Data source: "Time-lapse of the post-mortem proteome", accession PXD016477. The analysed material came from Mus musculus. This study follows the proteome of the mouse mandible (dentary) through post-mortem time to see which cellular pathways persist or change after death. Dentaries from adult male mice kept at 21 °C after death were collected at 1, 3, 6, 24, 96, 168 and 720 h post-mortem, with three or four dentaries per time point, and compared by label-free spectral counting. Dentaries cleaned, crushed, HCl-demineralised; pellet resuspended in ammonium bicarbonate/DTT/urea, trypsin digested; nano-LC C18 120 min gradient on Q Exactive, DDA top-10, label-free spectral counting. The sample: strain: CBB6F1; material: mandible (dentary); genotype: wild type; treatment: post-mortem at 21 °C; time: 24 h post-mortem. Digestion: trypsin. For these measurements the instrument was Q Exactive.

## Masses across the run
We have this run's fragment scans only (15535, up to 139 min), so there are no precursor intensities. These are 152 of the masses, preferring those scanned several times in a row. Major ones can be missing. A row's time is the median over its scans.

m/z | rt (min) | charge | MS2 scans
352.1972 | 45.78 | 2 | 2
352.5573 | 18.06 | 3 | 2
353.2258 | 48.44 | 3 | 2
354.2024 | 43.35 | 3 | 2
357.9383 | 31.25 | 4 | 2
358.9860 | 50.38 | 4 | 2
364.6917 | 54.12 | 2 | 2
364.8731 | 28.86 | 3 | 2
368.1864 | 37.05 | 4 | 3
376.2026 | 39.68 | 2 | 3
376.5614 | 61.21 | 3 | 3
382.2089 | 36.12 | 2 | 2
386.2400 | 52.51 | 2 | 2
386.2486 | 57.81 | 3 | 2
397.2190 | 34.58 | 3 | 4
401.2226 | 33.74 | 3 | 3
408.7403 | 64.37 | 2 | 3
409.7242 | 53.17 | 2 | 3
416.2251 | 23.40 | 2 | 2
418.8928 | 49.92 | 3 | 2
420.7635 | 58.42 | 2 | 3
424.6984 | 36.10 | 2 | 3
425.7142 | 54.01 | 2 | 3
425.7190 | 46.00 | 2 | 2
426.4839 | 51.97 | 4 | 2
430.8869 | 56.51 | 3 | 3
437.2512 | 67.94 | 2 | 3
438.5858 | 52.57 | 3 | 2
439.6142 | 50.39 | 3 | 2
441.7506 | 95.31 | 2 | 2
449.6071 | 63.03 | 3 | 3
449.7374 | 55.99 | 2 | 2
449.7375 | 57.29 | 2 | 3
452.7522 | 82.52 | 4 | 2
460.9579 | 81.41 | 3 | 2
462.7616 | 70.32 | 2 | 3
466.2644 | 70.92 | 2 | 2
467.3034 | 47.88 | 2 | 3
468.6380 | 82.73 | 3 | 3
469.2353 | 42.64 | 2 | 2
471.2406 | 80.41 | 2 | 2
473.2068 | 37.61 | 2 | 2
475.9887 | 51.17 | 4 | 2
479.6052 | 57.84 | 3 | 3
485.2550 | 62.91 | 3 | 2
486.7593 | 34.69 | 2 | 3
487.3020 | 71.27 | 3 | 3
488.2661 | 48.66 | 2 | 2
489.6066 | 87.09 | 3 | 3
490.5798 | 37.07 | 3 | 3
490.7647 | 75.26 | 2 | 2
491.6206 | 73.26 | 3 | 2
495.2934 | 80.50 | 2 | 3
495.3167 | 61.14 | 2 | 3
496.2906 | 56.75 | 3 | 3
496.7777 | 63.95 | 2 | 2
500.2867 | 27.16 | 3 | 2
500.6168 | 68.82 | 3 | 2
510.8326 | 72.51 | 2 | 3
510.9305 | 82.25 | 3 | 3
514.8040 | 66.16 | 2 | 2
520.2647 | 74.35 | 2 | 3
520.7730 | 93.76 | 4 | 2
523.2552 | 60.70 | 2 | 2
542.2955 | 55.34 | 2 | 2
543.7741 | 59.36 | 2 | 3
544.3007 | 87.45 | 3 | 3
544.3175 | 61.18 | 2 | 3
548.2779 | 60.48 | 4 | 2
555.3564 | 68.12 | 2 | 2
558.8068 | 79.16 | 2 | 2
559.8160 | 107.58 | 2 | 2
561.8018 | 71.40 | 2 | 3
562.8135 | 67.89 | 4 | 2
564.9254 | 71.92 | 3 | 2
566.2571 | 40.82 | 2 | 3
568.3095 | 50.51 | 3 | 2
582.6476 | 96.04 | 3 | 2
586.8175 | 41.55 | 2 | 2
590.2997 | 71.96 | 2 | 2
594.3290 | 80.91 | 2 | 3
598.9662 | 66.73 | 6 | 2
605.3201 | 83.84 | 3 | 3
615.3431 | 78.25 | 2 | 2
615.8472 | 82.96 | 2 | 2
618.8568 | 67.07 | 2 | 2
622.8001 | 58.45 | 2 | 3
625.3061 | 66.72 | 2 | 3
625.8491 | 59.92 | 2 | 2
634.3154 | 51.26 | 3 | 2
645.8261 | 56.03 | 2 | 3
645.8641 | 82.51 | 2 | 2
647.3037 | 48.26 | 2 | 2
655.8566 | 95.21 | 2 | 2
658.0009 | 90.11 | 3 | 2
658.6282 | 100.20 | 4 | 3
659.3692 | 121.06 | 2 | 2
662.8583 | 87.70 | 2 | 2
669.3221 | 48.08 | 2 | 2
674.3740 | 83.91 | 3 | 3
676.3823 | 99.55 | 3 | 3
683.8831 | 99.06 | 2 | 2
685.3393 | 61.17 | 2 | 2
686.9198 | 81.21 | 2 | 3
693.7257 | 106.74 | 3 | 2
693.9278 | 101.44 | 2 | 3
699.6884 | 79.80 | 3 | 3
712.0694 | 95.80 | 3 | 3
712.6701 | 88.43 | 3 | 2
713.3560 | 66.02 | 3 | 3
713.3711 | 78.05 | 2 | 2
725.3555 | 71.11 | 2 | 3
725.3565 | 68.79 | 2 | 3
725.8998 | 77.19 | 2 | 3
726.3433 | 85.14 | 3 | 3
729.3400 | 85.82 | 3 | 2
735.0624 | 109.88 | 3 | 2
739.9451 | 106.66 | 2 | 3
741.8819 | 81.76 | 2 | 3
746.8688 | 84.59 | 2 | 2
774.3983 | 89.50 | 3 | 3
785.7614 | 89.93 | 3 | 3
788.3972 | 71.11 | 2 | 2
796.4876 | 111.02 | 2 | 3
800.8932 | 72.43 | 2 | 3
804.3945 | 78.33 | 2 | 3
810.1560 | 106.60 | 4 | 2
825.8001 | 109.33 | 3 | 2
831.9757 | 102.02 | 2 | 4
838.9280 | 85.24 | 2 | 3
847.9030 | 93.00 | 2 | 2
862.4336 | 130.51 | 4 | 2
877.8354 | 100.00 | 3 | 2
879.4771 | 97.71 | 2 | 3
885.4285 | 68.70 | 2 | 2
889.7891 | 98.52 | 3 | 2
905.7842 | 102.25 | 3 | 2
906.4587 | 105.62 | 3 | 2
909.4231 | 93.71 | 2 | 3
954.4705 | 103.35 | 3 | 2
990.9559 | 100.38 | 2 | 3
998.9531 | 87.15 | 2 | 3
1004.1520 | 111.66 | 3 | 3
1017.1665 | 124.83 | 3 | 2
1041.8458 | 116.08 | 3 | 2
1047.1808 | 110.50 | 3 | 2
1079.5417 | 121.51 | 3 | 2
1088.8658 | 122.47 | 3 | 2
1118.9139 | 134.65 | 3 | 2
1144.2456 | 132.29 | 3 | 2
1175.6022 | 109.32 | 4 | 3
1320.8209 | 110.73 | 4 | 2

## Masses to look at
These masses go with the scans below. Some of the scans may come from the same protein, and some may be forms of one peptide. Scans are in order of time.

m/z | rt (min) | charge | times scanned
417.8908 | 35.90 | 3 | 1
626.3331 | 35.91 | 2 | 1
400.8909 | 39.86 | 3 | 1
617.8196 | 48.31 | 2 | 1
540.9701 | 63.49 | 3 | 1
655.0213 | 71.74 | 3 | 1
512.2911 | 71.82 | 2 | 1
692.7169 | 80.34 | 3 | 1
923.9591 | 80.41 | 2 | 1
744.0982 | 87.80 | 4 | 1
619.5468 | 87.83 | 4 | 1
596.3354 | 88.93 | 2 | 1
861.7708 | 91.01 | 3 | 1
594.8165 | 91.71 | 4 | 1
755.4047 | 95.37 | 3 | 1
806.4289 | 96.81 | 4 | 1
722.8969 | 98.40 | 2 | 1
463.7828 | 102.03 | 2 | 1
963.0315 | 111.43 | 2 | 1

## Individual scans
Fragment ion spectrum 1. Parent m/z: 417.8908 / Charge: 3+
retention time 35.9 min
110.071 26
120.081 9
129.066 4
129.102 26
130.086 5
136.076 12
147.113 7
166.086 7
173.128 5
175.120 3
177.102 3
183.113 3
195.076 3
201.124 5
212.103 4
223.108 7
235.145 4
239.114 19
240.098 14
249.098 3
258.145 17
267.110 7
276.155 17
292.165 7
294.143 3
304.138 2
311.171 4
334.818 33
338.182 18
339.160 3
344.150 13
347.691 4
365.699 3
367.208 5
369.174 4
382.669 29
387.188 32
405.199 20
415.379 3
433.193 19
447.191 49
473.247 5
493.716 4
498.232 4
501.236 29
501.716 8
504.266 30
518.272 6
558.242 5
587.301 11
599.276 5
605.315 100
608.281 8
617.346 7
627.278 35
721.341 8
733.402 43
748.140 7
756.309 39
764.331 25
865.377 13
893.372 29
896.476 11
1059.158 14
Ions assigned:
| m/z | ion |
|---|---|
| 129.102 | y1-H2O |
| 130.086 | y1-NH3 |
| 136.076 | Y immonium |
| 147.113 | y1 |
| 173.128 | int TV-CO |
| 183.113 | int TV-H2O |
| 201.124 | int TV |
| 239.114 | b2-H2O |
| 240.098 | b2-NH3 |
| 258.145 | y2-H2O |
| 276.155 | y2 |
| 292.165 | int YK |
| 338.182 | b3-H2O |
| 365.699 | b6-H2O²⁺ |
| 367.208 | y6²⁺ |
| 387.188 | y3-H2O |
| 405.199 | y3 |
| 504.266 | y4 |
| 587.301 | y5-H2O |
| 605.315 | y5 |
| 733.402 | y6 |
| 896.476 | y7 |
Peptide call: QQVYKTVEEK [high, 99%]
Source protein: Trifunctional enzyme subunit alpha, mitochondrial (Hadha, Q8BMS1)

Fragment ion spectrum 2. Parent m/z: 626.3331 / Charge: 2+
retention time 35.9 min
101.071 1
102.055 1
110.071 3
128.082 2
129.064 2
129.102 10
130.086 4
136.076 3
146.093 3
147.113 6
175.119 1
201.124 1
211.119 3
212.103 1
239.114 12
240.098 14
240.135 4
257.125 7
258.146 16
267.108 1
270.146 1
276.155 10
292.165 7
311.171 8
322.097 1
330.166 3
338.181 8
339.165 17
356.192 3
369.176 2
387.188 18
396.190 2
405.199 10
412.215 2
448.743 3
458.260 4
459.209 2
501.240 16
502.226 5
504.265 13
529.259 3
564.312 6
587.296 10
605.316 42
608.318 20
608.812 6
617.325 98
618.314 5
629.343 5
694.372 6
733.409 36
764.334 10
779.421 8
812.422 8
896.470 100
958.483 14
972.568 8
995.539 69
The same neutral mass as scan 1, at another charge and at about the same time. The peaks in common include scan 1's y1, y2, y3, y4, y5, y6 and y7.
Ions assigned:
| m/z | ion |
|---|---|
| 101.071 | a1 |
| 102.055 | E immonium |
| 129.102 | y1-H2O |
| 130.086 | y1-NH3 |
| 136.076 | Y immonium |
| 147.113 | y1 |
| 201.124 | int TV |
| 239.114 | b2-H2O |
| 240.098 | b2-NH3 |
| 257.125 | b2 |
| 258.146 | y2-H2O |
| 276.155 | y2 |
| 292.165 | int YK |
| 330.166 | int TVE |
| 338.181 | b3-H2O |
| 339.165 | b3-NH3 |
| 356.192 | b3 |
| 387.188 | y3-H2O |
| 405.199 | y3 |
| 448.743 | y7²⁺ |
| 458.260 | int KTVE |
| 459.209 | int TVEE |
| 501.240 | b4-H2O |
| 502.226 | b4-NH3 |
| 504.265 | y4 |
| 587.296 | y5-H2O |
| 605.316 | y5 |
| 617.325 | precursor-H2O²⁺ |
| 629.343 | b5-H2O |
| 733.409 | y6 |
| 896.470 | y7 |
| 995.539 | y8 |
Peptide call: QQVYKTVEEK [high, 99%]
Source protein: Trifunctional enzyme subunit alpha, mitochondrial (Hadha, Q8BMS1)

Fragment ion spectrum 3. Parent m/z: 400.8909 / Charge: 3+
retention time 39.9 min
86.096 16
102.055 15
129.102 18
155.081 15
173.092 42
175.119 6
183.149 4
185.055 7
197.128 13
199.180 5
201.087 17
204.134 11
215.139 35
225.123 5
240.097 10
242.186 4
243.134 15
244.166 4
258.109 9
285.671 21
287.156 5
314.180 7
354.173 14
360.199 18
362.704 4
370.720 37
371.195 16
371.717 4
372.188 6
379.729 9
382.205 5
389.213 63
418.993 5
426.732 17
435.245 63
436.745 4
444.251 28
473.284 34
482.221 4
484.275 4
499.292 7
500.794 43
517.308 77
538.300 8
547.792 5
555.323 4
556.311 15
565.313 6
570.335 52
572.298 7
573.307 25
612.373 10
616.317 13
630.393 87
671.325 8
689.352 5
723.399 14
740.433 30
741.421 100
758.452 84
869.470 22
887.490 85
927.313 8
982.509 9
Ions assigned: none
Peptide call: unknown

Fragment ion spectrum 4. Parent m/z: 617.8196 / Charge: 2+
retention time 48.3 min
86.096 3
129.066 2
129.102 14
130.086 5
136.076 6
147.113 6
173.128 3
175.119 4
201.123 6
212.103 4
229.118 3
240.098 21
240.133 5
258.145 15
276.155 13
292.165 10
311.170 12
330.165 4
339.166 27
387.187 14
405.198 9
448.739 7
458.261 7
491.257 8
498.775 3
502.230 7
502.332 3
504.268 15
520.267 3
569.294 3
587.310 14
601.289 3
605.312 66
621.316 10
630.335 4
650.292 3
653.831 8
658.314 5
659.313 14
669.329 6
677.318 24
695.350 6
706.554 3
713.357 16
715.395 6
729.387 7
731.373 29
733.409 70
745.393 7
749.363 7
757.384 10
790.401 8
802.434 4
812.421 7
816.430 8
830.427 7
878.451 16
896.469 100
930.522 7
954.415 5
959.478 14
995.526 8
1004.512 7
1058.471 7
Compared with scan 1, this peptide measures about 17.03 Da lighter. Recurring here: that scan's y1, y2, y3, y4, y5, y6 and y7.
Ions assigned:
| m/z | ion |
|---|---|
| 129.102 | y1-H2O |
| 130.086 | y1-NH3 |
| 136.076 | Y immonium |
| 147.113 | y1 |
| 173.128 | int TV-CO |
| 201.123 | int TV |
| 212.103 | a2 |
| 229.118 | int VE |
| 240.098 | b2 |
| 258.145 | y2-H2O |
| 276.155 | y2 |
| 292.165 | int YK |
| 311.170 | a3 |
| 330.165 | int TVE |
| 339.166 | b3 |
| 387.187 | y3-H2O |
| 405.198 | y3 |
| 448.739 | y7²⁺ |
| 458.261 | int KTVE |
| 502.230 | b4 |
| 504.268 | y4 |
| 587.310 | y5-H2O |
| 605.312 | y5 |
| 713.357 | b6-H2O |
| 715.395 | y6-H2O |
| 731.373 | b6 |
| 733.409 | y6 |
| 812.421 | b7-H2O |
| 878.451 | y7-H2O |
| 896.469 | y7 |
| 959.478 | b8 |
Peptide call: (-17.03)-QQVYKTVEEK [high, 99%]
Source protein: Trifunctional enzyme subunit alpha, mitochondrial (Hadha, Q8BMS1)

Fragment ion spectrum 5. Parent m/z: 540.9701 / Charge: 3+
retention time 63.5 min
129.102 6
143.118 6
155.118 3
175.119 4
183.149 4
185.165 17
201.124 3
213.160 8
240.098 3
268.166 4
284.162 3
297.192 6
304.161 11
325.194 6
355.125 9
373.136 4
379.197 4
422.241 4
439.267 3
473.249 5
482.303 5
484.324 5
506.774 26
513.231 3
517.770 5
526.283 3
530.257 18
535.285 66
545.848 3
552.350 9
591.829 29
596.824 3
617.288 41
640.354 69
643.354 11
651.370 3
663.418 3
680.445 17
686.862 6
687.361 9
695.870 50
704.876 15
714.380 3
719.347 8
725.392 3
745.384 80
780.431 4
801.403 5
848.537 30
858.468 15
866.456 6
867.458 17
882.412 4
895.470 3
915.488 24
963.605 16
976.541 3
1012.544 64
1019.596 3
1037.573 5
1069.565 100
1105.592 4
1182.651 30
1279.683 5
Ions assigned:
| m/z | ion |
|---|---|
| 175.119 | y1 |
| 185.165 | a2 |
| 213.160 | b2 |
| 268.166 | int PLG |
| 304.161 | y2 |
| 422.241 | int PLGPG |
| 506.774 | y9²⁺ |
| 513.231 | y4-NH3 |
| 526.283 | y10-H2O²⁺ |
| 530.257 | y4 |
| 535.285 | y10²⁺ |
| 591.829 | y11²⁺ |
| 617.288 | y5 |
| 640.354 | y12²⁺ |
| 695.870 | y13-H2O²⁺ |
| 704.876 | y13²⁺ |
| 745.384 | y6 |
| 858.468 | y7 |
| 915.488 | y8 |
| 1012.544 | y9 |
| 1069.565 | y10 |
| 1182.651 | y11 |
Peptide call: LVEPLGPGIKSPEER [high, 99%]
Source protein: Trifunctional enzyme subunit alpha, mitochondrial (Hadha, Q8BMS1)

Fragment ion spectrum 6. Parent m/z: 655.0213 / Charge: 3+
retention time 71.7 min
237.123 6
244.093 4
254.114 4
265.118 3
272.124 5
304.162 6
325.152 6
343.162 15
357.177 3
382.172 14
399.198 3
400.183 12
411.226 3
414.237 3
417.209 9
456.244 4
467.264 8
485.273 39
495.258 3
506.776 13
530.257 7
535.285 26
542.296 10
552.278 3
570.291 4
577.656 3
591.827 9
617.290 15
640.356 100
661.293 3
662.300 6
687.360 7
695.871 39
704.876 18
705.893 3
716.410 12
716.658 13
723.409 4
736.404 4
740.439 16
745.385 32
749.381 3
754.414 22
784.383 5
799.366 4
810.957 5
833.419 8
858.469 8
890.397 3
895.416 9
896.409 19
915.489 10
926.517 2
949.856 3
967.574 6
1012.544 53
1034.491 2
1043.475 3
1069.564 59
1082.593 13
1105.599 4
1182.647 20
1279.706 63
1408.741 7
Against scan 5, the neutral mass is about 342.15 Da heavier. Shared peaks include scan 5's y9, y9²⁺, y10, y10²⁺, y11, y11²⁺, y12²⁺ and y13²⁺.
Ions assigned:
| m/z | ion |
|---|---|
| 244.093 | int DQ |
| 304.162 | y2 |
| 325.152 | b3-H2O |
| 343.162 | b3 |
| 357.177 | int DQL |
| 456.244 | b4 |
| 506.776 | y9²⁺ |
| 530.257 | y4 |
| 535.285 | y10²⁺ |
| 591.827 | y11²⁺ |
| 617.290 | y5 |
| 640.356 | y12²⁺ |
| 695.871 | y13-H2O²⁺ |
| 704.876 | y13²⁺ |
| 745.385 | y6 |
| 754.414 | y14²⁺ |
| 810.957 | y15²⁺ |
| 858.469 | y7 |
| 915.489 | y8 |
| 1012.544 | y9 |
| 1069.564 | y10 |
| 1105.599 | b11 |
| 1182.647 | y11 |
| 1279.706 | y12 |
| 1408.741 | y13 |
Peptide call: VDQLVEPLGPGIKSPEER [high, 99%]
Source protein: Trifunctional enzyme subunit alpha, mitochondrial (Hadha, Q8BMS1)

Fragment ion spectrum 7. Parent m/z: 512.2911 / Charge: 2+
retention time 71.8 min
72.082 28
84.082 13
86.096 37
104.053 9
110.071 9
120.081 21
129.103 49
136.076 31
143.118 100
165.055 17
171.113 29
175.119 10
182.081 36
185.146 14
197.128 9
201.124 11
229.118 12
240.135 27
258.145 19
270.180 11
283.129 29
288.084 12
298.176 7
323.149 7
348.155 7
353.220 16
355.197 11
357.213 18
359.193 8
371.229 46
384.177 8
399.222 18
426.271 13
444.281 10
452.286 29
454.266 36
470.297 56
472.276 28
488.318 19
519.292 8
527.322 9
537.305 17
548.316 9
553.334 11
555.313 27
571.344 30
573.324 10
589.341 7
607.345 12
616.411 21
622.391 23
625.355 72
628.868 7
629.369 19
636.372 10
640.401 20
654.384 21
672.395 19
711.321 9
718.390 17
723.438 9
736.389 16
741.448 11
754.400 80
Ions assigned:
| m/z | ion |
|---|---|
| 72.082 | V immonium |
| 84.082 | K-NH3 immonium |
| 86.096 | L/I immonium |
| 136.076 | Y immonium |
| 143.118 | a2 |
| 171.113 | b2 |
| 182.081 | y1 |
| 201.124 | int VE-CO |
| 229.118 | int VE |
| 240.135 | int EK-H2O |
| 258.145 | int EK |
| 270.180 | b3 |
| 283.129 | y2 |
| 357.213 | int VEK |
| 371.229 | b7²⁺ |
| 384.177 | y3 |
| 399.222 | b4 |
| 444.281 | int KLTT |
| 470.297 | int LVEK |
| 472.276 | int EKLT |
| 527.322 | b5 |
| 607.345 | y5-H2O |
| 622.391 | b6-H2O |
| 625.355 | y5 |
| 640.401 | b6 |
| 723.438 | b7-H2O |
| 736.389 | y6-H2O |
| 741.448 | b7 |
| 754.400 | y6 |
Peptide call: GLVEKLTTY [high, 99%]
Source protein: Trifunctional enzyme subunit alpha, mitochondrial (Hadha, Q8BMS1)

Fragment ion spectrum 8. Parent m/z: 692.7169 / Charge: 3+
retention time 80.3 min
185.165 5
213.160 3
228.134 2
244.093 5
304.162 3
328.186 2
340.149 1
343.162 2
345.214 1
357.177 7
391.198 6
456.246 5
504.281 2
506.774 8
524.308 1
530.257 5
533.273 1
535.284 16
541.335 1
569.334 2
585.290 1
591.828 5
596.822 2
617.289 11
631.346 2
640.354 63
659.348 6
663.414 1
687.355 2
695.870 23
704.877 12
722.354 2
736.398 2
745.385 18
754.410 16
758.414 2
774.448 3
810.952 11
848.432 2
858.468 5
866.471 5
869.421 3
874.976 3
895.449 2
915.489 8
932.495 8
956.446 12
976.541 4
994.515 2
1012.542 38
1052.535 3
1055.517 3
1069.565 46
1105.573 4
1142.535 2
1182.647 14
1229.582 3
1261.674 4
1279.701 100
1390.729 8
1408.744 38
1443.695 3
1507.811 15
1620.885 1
Against scan 6, the neutral mass is about 113.09 Da heavier. Recurring here: scan 6's y11, y11²⁺, y12, y12²⁺, y13, y13²⁺, y14²⁺ and y15²⁺. Shifted by that mass: scan 6's b3 to 456.246 (b4 here), b4 to 569.334 (b5 here).
Ions assigned:
| m/z | ion |
|---|---|
| 185.165 | a2 |
| 213.160 | b2 |
| 244.093 | int DQ |
| 304.162 | y2 |
| 328.186 | b3 |
| 343.162 | int VDQ |
| 357.177 | int DQL |
| 456.246 | b4 |
| 506.774 | y9²⁺ |
| 530.257 | y4 |
| 535.284 | y10²⁺ |
| 541.335 | a5 |
| 569.334 | b5 |
| 591.828 | y11²⁺ |
| 617.289 | y5 |
| 631.346 | y12-H2O²⁺ |
| 640.354 | y12²⁺ |
| 695.870 | y13-H2O²⁺ |
| 704.877 | y13²⁺ |
| 745.385 | y6 |
| 754.410 | y14²⁺ |
| 810.952 | y15²⁺ |
| 858.468 | y7 |
| 866.471 | y16-NH3²⁺ |
| 874.976 | y16²⁺ |
| 915.489 | y8 |
| 932.495 | y17²⁺ |
| 1012.542 | y9 |
| 1052.535 | y10-NH3 |
| 1069.565 | y10 |
| 1182.647 | y11 |
| 1279.701 | y12 |
| 1390.729 | y13-H2O |
| 1408.744 | y13 |
| 1507.811 | y14 |
| 1620.885 | y15 |
Peptide call: LVDQLVEPLGPGIKSPEER [high, 99%]
Source protein: Trifunctional enzyme subunit alpha, mitochondrial (Hadha, Q8BMS1)

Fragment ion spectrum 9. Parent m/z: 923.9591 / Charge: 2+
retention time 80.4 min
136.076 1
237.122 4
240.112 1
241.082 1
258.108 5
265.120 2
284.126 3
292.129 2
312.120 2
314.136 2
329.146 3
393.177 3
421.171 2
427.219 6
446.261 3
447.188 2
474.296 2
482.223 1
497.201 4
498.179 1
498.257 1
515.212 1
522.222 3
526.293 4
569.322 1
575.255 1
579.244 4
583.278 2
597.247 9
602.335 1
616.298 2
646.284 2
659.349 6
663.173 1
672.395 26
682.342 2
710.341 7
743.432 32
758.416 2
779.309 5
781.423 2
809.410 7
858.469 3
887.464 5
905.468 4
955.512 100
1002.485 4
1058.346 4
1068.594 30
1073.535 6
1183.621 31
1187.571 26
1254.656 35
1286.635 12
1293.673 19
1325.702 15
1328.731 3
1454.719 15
Ions assigned:
| m/z | ion |
|---|---|
| 136.076 | Y immonium |
| 237.122 | a2 |
| 258.108 | int QE |
| 265.120 | b2 |
| 284.126 | int PDA |
| 292.129 | int YQ |
| 314.136 | int PTD |
| 329.146 | int QEA |
| 393.177 | b3 |
| 421.171 | int YQE |
| 427.219 | int PTDL |
| 474.296 | y4 |
| 482.223 | int PDAPT |
| 522.222 | b4 |
| 526.293 | y10-NH3²⁺ |
| 575.255 | b5-H2O |
| 646.284 | b6-H2O |
| 672.395 | y6 |
| 743.432 | y7 |
| 858.469 | y8 |
| 955.512 | y9 |
| 1068.594 | y10 |
| 1183.621 | y11 |
| 1254.656 | y12 |
| 1325.702 | y13 |
Peptide call: TYQEAADLPDAPTDLVK [high, 99%]
Source protein: Aspartyl/asparaginyl beta-hydroxylase (Asph, Q8BSY0)

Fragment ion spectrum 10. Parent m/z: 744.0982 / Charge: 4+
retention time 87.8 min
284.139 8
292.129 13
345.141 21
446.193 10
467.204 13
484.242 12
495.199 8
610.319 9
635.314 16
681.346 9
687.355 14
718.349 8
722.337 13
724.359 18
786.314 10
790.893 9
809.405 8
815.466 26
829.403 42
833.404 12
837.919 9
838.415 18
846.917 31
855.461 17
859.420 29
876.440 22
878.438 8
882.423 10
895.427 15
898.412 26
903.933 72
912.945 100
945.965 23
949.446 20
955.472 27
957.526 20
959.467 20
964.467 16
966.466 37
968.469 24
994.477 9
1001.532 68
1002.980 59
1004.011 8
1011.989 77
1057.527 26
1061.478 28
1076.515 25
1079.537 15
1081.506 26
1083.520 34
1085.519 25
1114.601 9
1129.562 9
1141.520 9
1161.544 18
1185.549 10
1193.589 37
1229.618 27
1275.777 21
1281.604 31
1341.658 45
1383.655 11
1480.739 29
Ions assigned:
| m/z | ion |
|---|---|
| 284.139 | int PW |
| 292.129 | int YQ |
| 345.141 | y3 |
| 446.193 | y4 |
| 484.242 | int PEKE |
| 495.199 | b5-H2O |
| 610.319 | int PKATPD |
| 724.359 | y7-H2O |
| 786.314 | b7-H2O |
| 790.893 | y14-H2O²⁺ |
| 829.403 | y8 |
| 903.933 | y16-H2O²⁺ |
| 912.945 | y16²⁺ |
| 949.446 | y9-NH3 |
| 966.466 | y9 |
| 1002.980 | y18-H2O²⁺ |
| 1011.989 | y18²⁺ |
| 1076.515 | y19-H2O²⁺ |
| 1081.506 | y10 |
| 1085.519 | y19²⁺ |
| 1341.658 | y12 |
Peptide call: GDGPWYQFPTPEKEFIDHSPKATPDN [fairly high, 90%]
Source protein: NADH dehydrogenase [ubiquinone] 1 beta subcomplex subunit 5, mitochondrial (Ndufb5, Q9CQH3)

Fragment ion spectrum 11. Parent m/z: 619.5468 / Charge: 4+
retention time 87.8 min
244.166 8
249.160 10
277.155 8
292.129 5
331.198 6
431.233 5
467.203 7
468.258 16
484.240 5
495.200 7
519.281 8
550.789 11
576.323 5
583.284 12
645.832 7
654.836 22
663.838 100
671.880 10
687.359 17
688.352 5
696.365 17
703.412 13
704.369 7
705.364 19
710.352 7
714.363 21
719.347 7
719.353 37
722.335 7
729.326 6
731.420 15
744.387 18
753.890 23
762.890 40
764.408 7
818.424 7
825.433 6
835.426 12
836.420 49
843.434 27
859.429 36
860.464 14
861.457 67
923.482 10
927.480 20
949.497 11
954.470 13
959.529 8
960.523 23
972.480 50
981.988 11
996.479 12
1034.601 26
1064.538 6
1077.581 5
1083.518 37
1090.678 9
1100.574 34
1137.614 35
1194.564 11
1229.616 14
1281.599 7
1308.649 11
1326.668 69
Against scan 10, the neutral mass is about 498.21 Da lighter. Shifted by that mass, divided by the ion's charge: scan 10's y8 to 331.198 (y3 here), y9 to 468.258 (y4 here), y12 to 843.434 (y7 here), y16²⁺ to 663.838 (y11²⁺ here), y18²⁺ to 762.890 (y13²⁺ here).
Ions assigned:
| m/z | ion |
|---|---|
| 244.166 | y2 |
| 292.129 | int YQ |
| 331.198 | y3 |
| 468.258 | y4 |
| 484.240 | int PEKE |
| 495.200 | b5-H2O |
| 550.789 | y9²⁺ |
| 583.284 | y5 |
| 654.836 | y11-H2O²⁺ |
| 663.838 | y11²⁺ |
| 696.365 | y6 |
| 705.364 | y12-H2O²⁺ |
| 714.363 | y12²⁺ |
| 722.335 | int PWYQF |
| 753.890 | y13-H2O²⁺ |
| 762.890 | y13²⁺ |
| 825.433 | y7-H2O |
| 836.420 | y14²⁺ |
| 843.434 | y7 |
| 954.470 | y8-H2O |
| 972.480 | y8 |
| 981.988 | y16²⁺ |
| 1100.574 | y9 |
| 1229.616 | y10 |
| 1308.649 | y11-H2O |
| 1326.668 | y11 |
Peptide call: GDGPWYQFPTPEKEFIDHSPK [high, 99%]
Source protein: NADH dehydrogenase [ubiquinone] 1 beta subcomplex subunit 5, mitochondrial (Ndufb5, Q9CQH3)

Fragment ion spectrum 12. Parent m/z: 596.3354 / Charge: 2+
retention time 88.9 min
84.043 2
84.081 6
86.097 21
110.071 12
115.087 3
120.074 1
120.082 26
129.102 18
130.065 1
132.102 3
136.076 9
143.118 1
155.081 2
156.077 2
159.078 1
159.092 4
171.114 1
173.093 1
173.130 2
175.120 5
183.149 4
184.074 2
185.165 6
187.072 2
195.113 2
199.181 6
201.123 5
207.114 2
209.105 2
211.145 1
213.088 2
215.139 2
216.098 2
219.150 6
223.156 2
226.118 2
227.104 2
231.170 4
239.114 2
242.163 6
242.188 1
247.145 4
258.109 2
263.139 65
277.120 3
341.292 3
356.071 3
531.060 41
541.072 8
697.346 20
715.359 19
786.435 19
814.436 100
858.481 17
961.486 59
Ions assigned:
| m/z | ion |
|---|---|
| 84.043 | E-H2O immonium |
| 84.081 | K-NH3 immonium |
| 86.097 | L/I immonium |
| 120.082 | F immonium |
| 132.102 | y1 |
| 173.130 | int TV-CO |
| 201.123 | int TV |
| 219.150 | int VF-CO |
| 231.170 | y2 |
| 242.188 | b2 |
| 247.145 | int VF |
| 258.109 | int EQ |
| 697.346 | b6-H2O |
| 715.359 | b6 |
| 786.435 | a7 |
| 814.436 | b7 |
| 961.486 | b8 |
Peptide call: KLEQDTVFVL [fairly high, 95%]
Source protein: Alpha-1-antitrypsin 1-5 (Serpina1e, Q00898)

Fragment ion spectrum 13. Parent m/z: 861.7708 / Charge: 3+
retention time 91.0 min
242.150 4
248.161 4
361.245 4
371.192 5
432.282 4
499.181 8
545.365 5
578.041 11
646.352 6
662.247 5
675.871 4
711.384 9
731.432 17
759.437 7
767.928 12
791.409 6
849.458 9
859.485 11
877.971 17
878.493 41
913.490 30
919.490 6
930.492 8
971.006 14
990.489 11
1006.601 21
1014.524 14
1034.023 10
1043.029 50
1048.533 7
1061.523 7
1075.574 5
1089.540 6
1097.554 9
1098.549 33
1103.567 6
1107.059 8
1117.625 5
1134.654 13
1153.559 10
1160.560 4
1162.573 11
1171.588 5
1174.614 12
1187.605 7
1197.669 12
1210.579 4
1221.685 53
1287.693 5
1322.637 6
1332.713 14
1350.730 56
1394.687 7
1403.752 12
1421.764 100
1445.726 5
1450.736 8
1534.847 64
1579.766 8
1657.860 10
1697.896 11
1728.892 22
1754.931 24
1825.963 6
Ions assigned:
| m/z | ion |
|---|---|
| 242.150 | b3 |
| 248.161 | y2 |
| 361.245 | y3 |
| 371.192 | b4 |
| 432.282 | y4 |
| 545.365 | y5 |
| 675.871 | y12²⁺ |
| 711.384 | y13²⁺ |
| 731.432 | y7 |
| 767.928 | y14²⁺ |
| 849.458 | y15²⁺ |
| 877.971 | y16²⁺ |
| 878.493 | y8 |
| 913.490 | y17²⁺ |
| 971.006 | y18²⁺ |
| 1006.601 | y9 |
| 1014.524 | y19²⁺ |
| 1034.023 | y20-H2O²⁺ |
| 1043.029 | y20²⁺ |
| 1098.549 | y21-NH3²⁺ |
| 1107.059 | y21²⁺ |
| 1117.625 | y10-NH3 |
| 1134.654 | y10 |
| 1162.573 | y22-H2O²⁺ |
| 1171.588 | y22²⁺ |
| 1210.579 | b24-NH3²⁺ |
| 1221.685 | y11 |
| 1332.713 | y12-H2O |
| 1350.730 | y12 |
| 1403.752 | y13-H2O |
| 1421.764 | y13 |
| 1534.847 | y14 |
| 1697.896 | y15 |
| 1754.931 | y16 |
| 1825.963 | y17 |
Peptide call: AGLEQGSDAGYLAESQKFGELALTK [high, 99%]
Source protein: Trifunctional enzyme subunit alpha, mitochondrial (Hadha, Q8BMS1)

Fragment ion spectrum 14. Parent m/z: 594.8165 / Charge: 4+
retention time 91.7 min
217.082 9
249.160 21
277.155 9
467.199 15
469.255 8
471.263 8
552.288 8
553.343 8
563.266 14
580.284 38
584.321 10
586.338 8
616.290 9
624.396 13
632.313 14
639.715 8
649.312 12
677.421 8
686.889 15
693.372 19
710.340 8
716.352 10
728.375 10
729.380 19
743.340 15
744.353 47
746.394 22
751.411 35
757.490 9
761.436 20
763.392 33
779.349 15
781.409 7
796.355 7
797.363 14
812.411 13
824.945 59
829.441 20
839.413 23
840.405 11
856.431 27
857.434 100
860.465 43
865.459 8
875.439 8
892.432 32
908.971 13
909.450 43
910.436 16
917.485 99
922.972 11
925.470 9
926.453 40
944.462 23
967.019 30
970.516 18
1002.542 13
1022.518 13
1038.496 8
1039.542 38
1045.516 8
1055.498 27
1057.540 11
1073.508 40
Ions assigned:
| m/z | ion |
|---|---|
| 469.255 | y4-H2O |
| 584.321 | y5 |
| 686.889 | y11²⁺ |
| 710.340 | b7-NH3 |
| 751.411 | y12²⁺ |
| 824.945 | y13²⁺ |
| 860.465 | y14²⁺ |
| 908.971 | y15-NH3²⁺ |
| 917.485 | y15²⁺ |
| 967.019 | y16²⁺ |
| 1002.542 | y17²⁺ |
Peptide call: IEEAVNAFEELVRKYPQSPR picked at isotope +1 [fairly high, 90%]
Source protein: Aspartyl/asparaginyl beta-hydroxylase (Asph, Q8BSY0)

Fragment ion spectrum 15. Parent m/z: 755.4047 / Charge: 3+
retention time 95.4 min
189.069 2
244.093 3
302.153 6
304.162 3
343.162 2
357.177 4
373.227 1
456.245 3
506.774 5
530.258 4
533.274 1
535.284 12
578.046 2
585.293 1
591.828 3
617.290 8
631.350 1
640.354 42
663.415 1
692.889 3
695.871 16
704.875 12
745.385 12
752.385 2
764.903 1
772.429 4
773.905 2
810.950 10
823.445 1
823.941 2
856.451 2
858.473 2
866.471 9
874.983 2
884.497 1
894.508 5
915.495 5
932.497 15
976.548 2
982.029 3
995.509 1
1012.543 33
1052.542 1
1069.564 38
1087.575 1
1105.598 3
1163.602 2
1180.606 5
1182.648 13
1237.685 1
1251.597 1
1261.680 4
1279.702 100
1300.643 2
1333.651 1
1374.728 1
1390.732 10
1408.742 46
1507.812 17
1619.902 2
Against scan 8, the neutral mass is about 188.06 Da heavier. The peaks in common include scan 8's y12, y12²⁺, y13, y13²⁺, y14, y15²⁺, y16²⁺ and y17²⁺.
Ions assigned:
| m/z | ion |
|---|---|
| 189.069 | b2 |
| 244.093 | int DQ |
| 302.153 | b3 |
| 304.162 | y2 |
| 343.162 | int VDQ |
| 357.177 | int DQL |
| 456.245 | int LVDQ |
| 506.774 | y9²⁺ |
| 530.258 | y4 |
| 535.284 | y10²⁺ |
| 591.828 | y11²⁺ |
| 617.290 | y5 |
| 631.350 | y12-H2O²⁺ |
| 640.354 | y12²⁺ |
| 695.871 | y13-H2O²⁺ |
| 704.875 | y13²⁺ |
| 745.385 | y6 |
| 810.950 | y15²⁺ |
| 858.473 | y7 |
| 866.471 | y16-NH3²⁺ |
| 874.983 | y16²⁺ |
| 915.495 | y8 |
| 932.497 | y17²⁺ |
| 982.029 | y18²⁺ |
| 995.509 | y9-NH3 |
| 1012.543 | y9 |
| 1052.542 | y10-NH3 |
| 1069.564 | y10 |
| 1182.648 | y11 |
| 1261.680 | y12-H2O |
| 1279.702 | y12 |
| 1390.732 | y13-H2O |
| 1408.742 | y13 |
| 1507.812 | y14 |
Peptide call: MGLVDQLVEPLGPGIKSPEER [high, 99%]
Source protein: Trifunctional enzyme subunit alpha, mitochondrial (Hadha, Q8BMS1)

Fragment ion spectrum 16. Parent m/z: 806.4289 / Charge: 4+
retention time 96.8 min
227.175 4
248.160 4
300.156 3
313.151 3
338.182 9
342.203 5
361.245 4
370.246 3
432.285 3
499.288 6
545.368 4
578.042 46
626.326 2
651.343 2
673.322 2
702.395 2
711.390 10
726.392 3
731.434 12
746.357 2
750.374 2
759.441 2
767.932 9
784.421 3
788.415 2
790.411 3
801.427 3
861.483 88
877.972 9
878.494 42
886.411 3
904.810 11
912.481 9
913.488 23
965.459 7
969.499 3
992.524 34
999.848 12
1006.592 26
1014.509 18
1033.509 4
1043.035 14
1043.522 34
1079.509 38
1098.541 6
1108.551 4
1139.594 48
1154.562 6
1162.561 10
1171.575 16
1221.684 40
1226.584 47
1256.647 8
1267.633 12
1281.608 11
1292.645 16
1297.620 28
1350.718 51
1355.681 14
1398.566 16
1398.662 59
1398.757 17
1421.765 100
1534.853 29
Compared with scan 13, this peptide measures about 639.40 Da heavier. Shared peaks include scan 13's y13²⁺, y14, y14²⁺, y16²⁺, y17²⁺, y19²⁺, y20²⁺ and y22²⁺.
Ions assigned:
| m/z | ion |
|---|---|
| 227.175 | b2 |
| 248.160 | y2 |
| 300.156 | int IDA |
| 342.203 | b3 |
| 361.245 | y3 |
| 370.246 | int AVKA |
| 432.285 | y4 |
| 545.368 | y5 |
| 711.390 | y13²⁺ |
| 731.434 | y7 |
| 767.932 | y14²⁺ |
| 861.483 | y8-NH3 |
| 877.972 | y16²⁺ |
| 878.494 | y8 |
| 913.488 | y17²⁺ |
| 992.524 | b29³⁺ |
| 1006.592 | y9 |
| 1014.509 | y19²⁺ |
| 1043.035 | y20²⁺ |
| 1098.541 | y21-NH3²⁺ |
| 1162.561 | y22-H2O²⁺ |
| 1171.575 | y22²⁺ |
| 1221.684 | y11 |
| 1256.647 | y24²⁺ |
| 1350.718 | y12 |
| 1421.765 | y13 |
| 1534.853 | y14 |
Peptide call: IIDAVKAGLEQGSDAGYLAESQKFGELALTK [high, 99%]
Source protein: Trifunctional enzyme subunit alpha, mitochondrial (Hadha, Q8BMS1)

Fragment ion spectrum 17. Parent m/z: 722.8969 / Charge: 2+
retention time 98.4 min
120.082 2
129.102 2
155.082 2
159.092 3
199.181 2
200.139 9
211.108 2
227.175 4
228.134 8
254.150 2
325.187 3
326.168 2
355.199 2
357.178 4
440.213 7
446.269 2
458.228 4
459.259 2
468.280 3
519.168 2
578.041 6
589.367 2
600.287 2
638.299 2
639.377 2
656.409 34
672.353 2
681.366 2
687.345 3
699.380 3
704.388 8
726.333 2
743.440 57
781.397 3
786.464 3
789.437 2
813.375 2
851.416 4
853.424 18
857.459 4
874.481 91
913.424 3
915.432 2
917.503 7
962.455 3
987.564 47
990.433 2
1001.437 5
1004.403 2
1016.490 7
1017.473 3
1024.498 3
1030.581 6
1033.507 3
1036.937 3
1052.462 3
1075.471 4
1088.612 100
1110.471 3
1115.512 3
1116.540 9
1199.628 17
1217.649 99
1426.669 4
Ions assigned:
| m/z | ion |
|---|---|
| 200.139 | a2 |
| 211.108 | b2-NH3 |
| 228.134 | b2 |
| 355.199 | int SPLG |
| 357.178 | b3 |
| 440.213 | b4-H2O |
| 446.269 | y4 |
| 458.228 | b4 |
| 639.377 | y6-NH3 |
| 656.409 | y6 |
| 743.440 | y7 |
| 857.459 | y8-NH3 |
| 874.481 | y8 |
| 987.564 | y9 |
| 1088.612 | y10 |
| 1217.649 | y11 |
Peptide call: NLETLMSPLGITR [high, 99%]
Source protein: Alpha-1-antitrypsin 1-5 (Serpina1e, Q00898)

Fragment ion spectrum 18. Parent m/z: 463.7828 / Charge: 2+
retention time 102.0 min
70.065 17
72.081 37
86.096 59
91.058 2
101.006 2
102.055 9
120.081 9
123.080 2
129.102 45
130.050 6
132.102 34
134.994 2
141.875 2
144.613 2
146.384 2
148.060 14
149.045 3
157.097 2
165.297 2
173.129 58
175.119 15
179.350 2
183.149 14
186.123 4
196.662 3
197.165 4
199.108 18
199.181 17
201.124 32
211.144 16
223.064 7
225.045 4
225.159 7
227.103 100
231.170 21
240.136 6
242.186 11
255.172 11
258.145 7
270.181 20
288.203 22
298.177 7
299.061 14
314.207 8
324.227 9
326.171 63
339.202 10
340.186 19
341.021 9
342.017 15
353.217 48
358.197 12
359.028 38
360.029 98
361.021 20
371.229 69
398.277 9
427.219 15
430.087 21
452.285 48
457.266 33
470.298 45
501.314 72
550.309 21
Ions assigned:
| m/z | ion |
|---|---|
| 70.065 | P immonium |
| 72.081 | V immonium |
| 86.096 | L/I immonium |
| 102.055 | E immonium |
| 132.102 | y1 |
| 173.129 | a2 |
| 201.124 | b2 |
| 231.170 | y2 |
| 270.181 | int VLG |
| 314.207 | b3 |
| 326.171 | int VPE |
| 353.217 | b4-H2O |
| 371.229 | b4 |
| 452.285 | b5-H2O |
| 457.266 | y4 |
| 470.298 | b5 |
Peptide call: TVLGVPEVL [high, 98%]
Source protein: Trifunctional enzyme subunit alpha, mitochondrial (Hadha, Q8BMS1)

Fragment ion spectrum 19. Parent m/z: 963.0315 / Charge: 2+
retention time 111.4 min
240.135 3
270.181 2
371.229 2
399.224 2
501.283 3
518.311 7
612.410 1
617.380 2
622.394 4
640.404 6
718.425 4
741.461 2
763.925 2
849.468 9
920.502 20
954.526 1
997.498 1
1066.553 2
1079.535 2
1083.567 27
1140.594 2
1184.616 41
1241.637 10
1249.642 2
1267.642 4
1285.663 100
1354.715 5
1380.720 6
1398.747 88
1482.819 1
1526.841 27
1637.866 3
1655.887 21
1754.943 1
Relative to scan 7, the neutral mass is about 901.48 Da heavier. The peaks in common include that scan's b3, b4 and b6. Moved by the same mass: that scan's y1 to 1083.567 (y9 here), y2 to 1184.616 (y10 here), y3 to 1285.663 (y11 here), y5 to 1526.841 (y13 here), y6 to 1655.887 (y14 here).
Ions assigned:
| m/z | ion |
|---|---|
| 270.181 | b3 |
| 371.229 | a4 |
| 399.224 | b4 |
| 501.283 | y4-NH3 |
| 518.311 | y4 |
| 612.410 | a6 |
| 617.380 | y5 |
| 622.394 | b6-H2O |
| 640.404 | b6 |
| 718.425 | y6 |
| 763.925 | y13²⁺ |
| 849.468 | y7 |
| 920.502 | y8 |
| 954.526 | precursor-NH3²⁺ |
| 1083.567 | y9 |
| 1184.616 | y10 |
| 1267.642 | y11-H2O |
| 1285.663 | y11 |
| 1398.747 | y12 |
| 1526.841 | y13 |
| 1637.866 | y14-H2O |
| 1655.887 | y14 |
| 1754.943 | y15 |
Peptide call: GLVEKLTTYAMTVPFVR [high, 99%]
Source protein: Trifunctional enzyme subunit alpha, mitochondrial (Hadha, Q8BMS1)

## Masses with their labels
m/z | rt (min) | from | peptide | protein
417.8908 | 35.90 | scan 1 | QQVYKTVEEK | Hadha
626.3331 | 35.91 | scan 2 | QQVYKTVEEK | Hadha
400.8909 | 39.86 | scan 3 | unknown | -
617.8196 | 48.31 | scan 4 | (-17.03)-QQVYKTVEEK | Hadha
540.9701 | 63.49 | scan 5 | LVEPLGPGIKSPEER | Hadha
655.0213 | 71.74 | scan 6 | VDQLVEPLGPGIKSPEER | Hadha
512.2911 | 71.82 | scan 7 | GLVEKLTTY | Hadha
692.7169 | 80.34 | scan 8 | LVDQLVEPLGPGIKSPEER | Hadha
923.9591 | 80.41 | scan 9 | TYQEAADLPDAPTDLVK | Asph
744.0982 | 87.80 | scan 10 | GDGPWYQFPTPEKEFIDHSPKATPDN | Ndufb5
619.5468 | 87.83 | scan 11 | GDGPWYQFPTPEKEFIDHSPK | Ndufb5
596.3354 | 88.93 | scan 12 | KLEQDTVFVL | Serpina1e
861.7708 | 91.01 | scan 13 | AGLEQGSDAGYLAESQKFGELALTK | Hadha
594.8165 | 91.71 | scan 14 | IEEAVNAFEELVRKYPQSPR picked at isotope +1 | Asph
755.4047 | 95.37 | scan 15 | MGLVDQLVEPLGPGIKSPEER | Hadha
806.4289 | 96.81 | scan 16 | IIDAVKAGLEQGSDAGYLAESQKFGELALTK | Hadha
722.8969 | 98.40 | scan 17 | NLETLMSPLGITR | Serpina1e
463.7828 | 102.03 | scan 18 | TVLGVPEVL | Hadha
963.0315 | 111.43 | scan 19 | GLVEKLTTYAMTVPFVR | Hadha

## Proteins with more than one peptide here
- Scans 1, 2, 4, 5, 6, 7, 8, 13, 15, 16, 18 and 19: 10 peptides of Trifunctional enzyme subunit alpha, mitochondrial (Hadha, Q8BMS1). These scans cover residues 167-175, 215-235, 263-289 and 304-334 of its 763 residues.
- Scans 9 and 14: 2 peptides of Aspartyl/asparaginyl beta-hydroxylase (Asph, Q8BSY0). These scans cover residues 340-359 and 387-403 of its 741 residues.
- Scans 10 and 11: 2 peptides of NADH dehydrogenase [ubiquinone] 1 beta subcomplex subunit 5, mitochondrial (Ndufb5, Q9CQH3). These scans cover residues 164-189 of its 189 residues.
- Scans 12 and 17: 2 peptides of Alpha-1-antitrypsin 1-5 (Serpina1e, Q00898). These scans cover residues 193-202 and 316-328 of its 413 residues.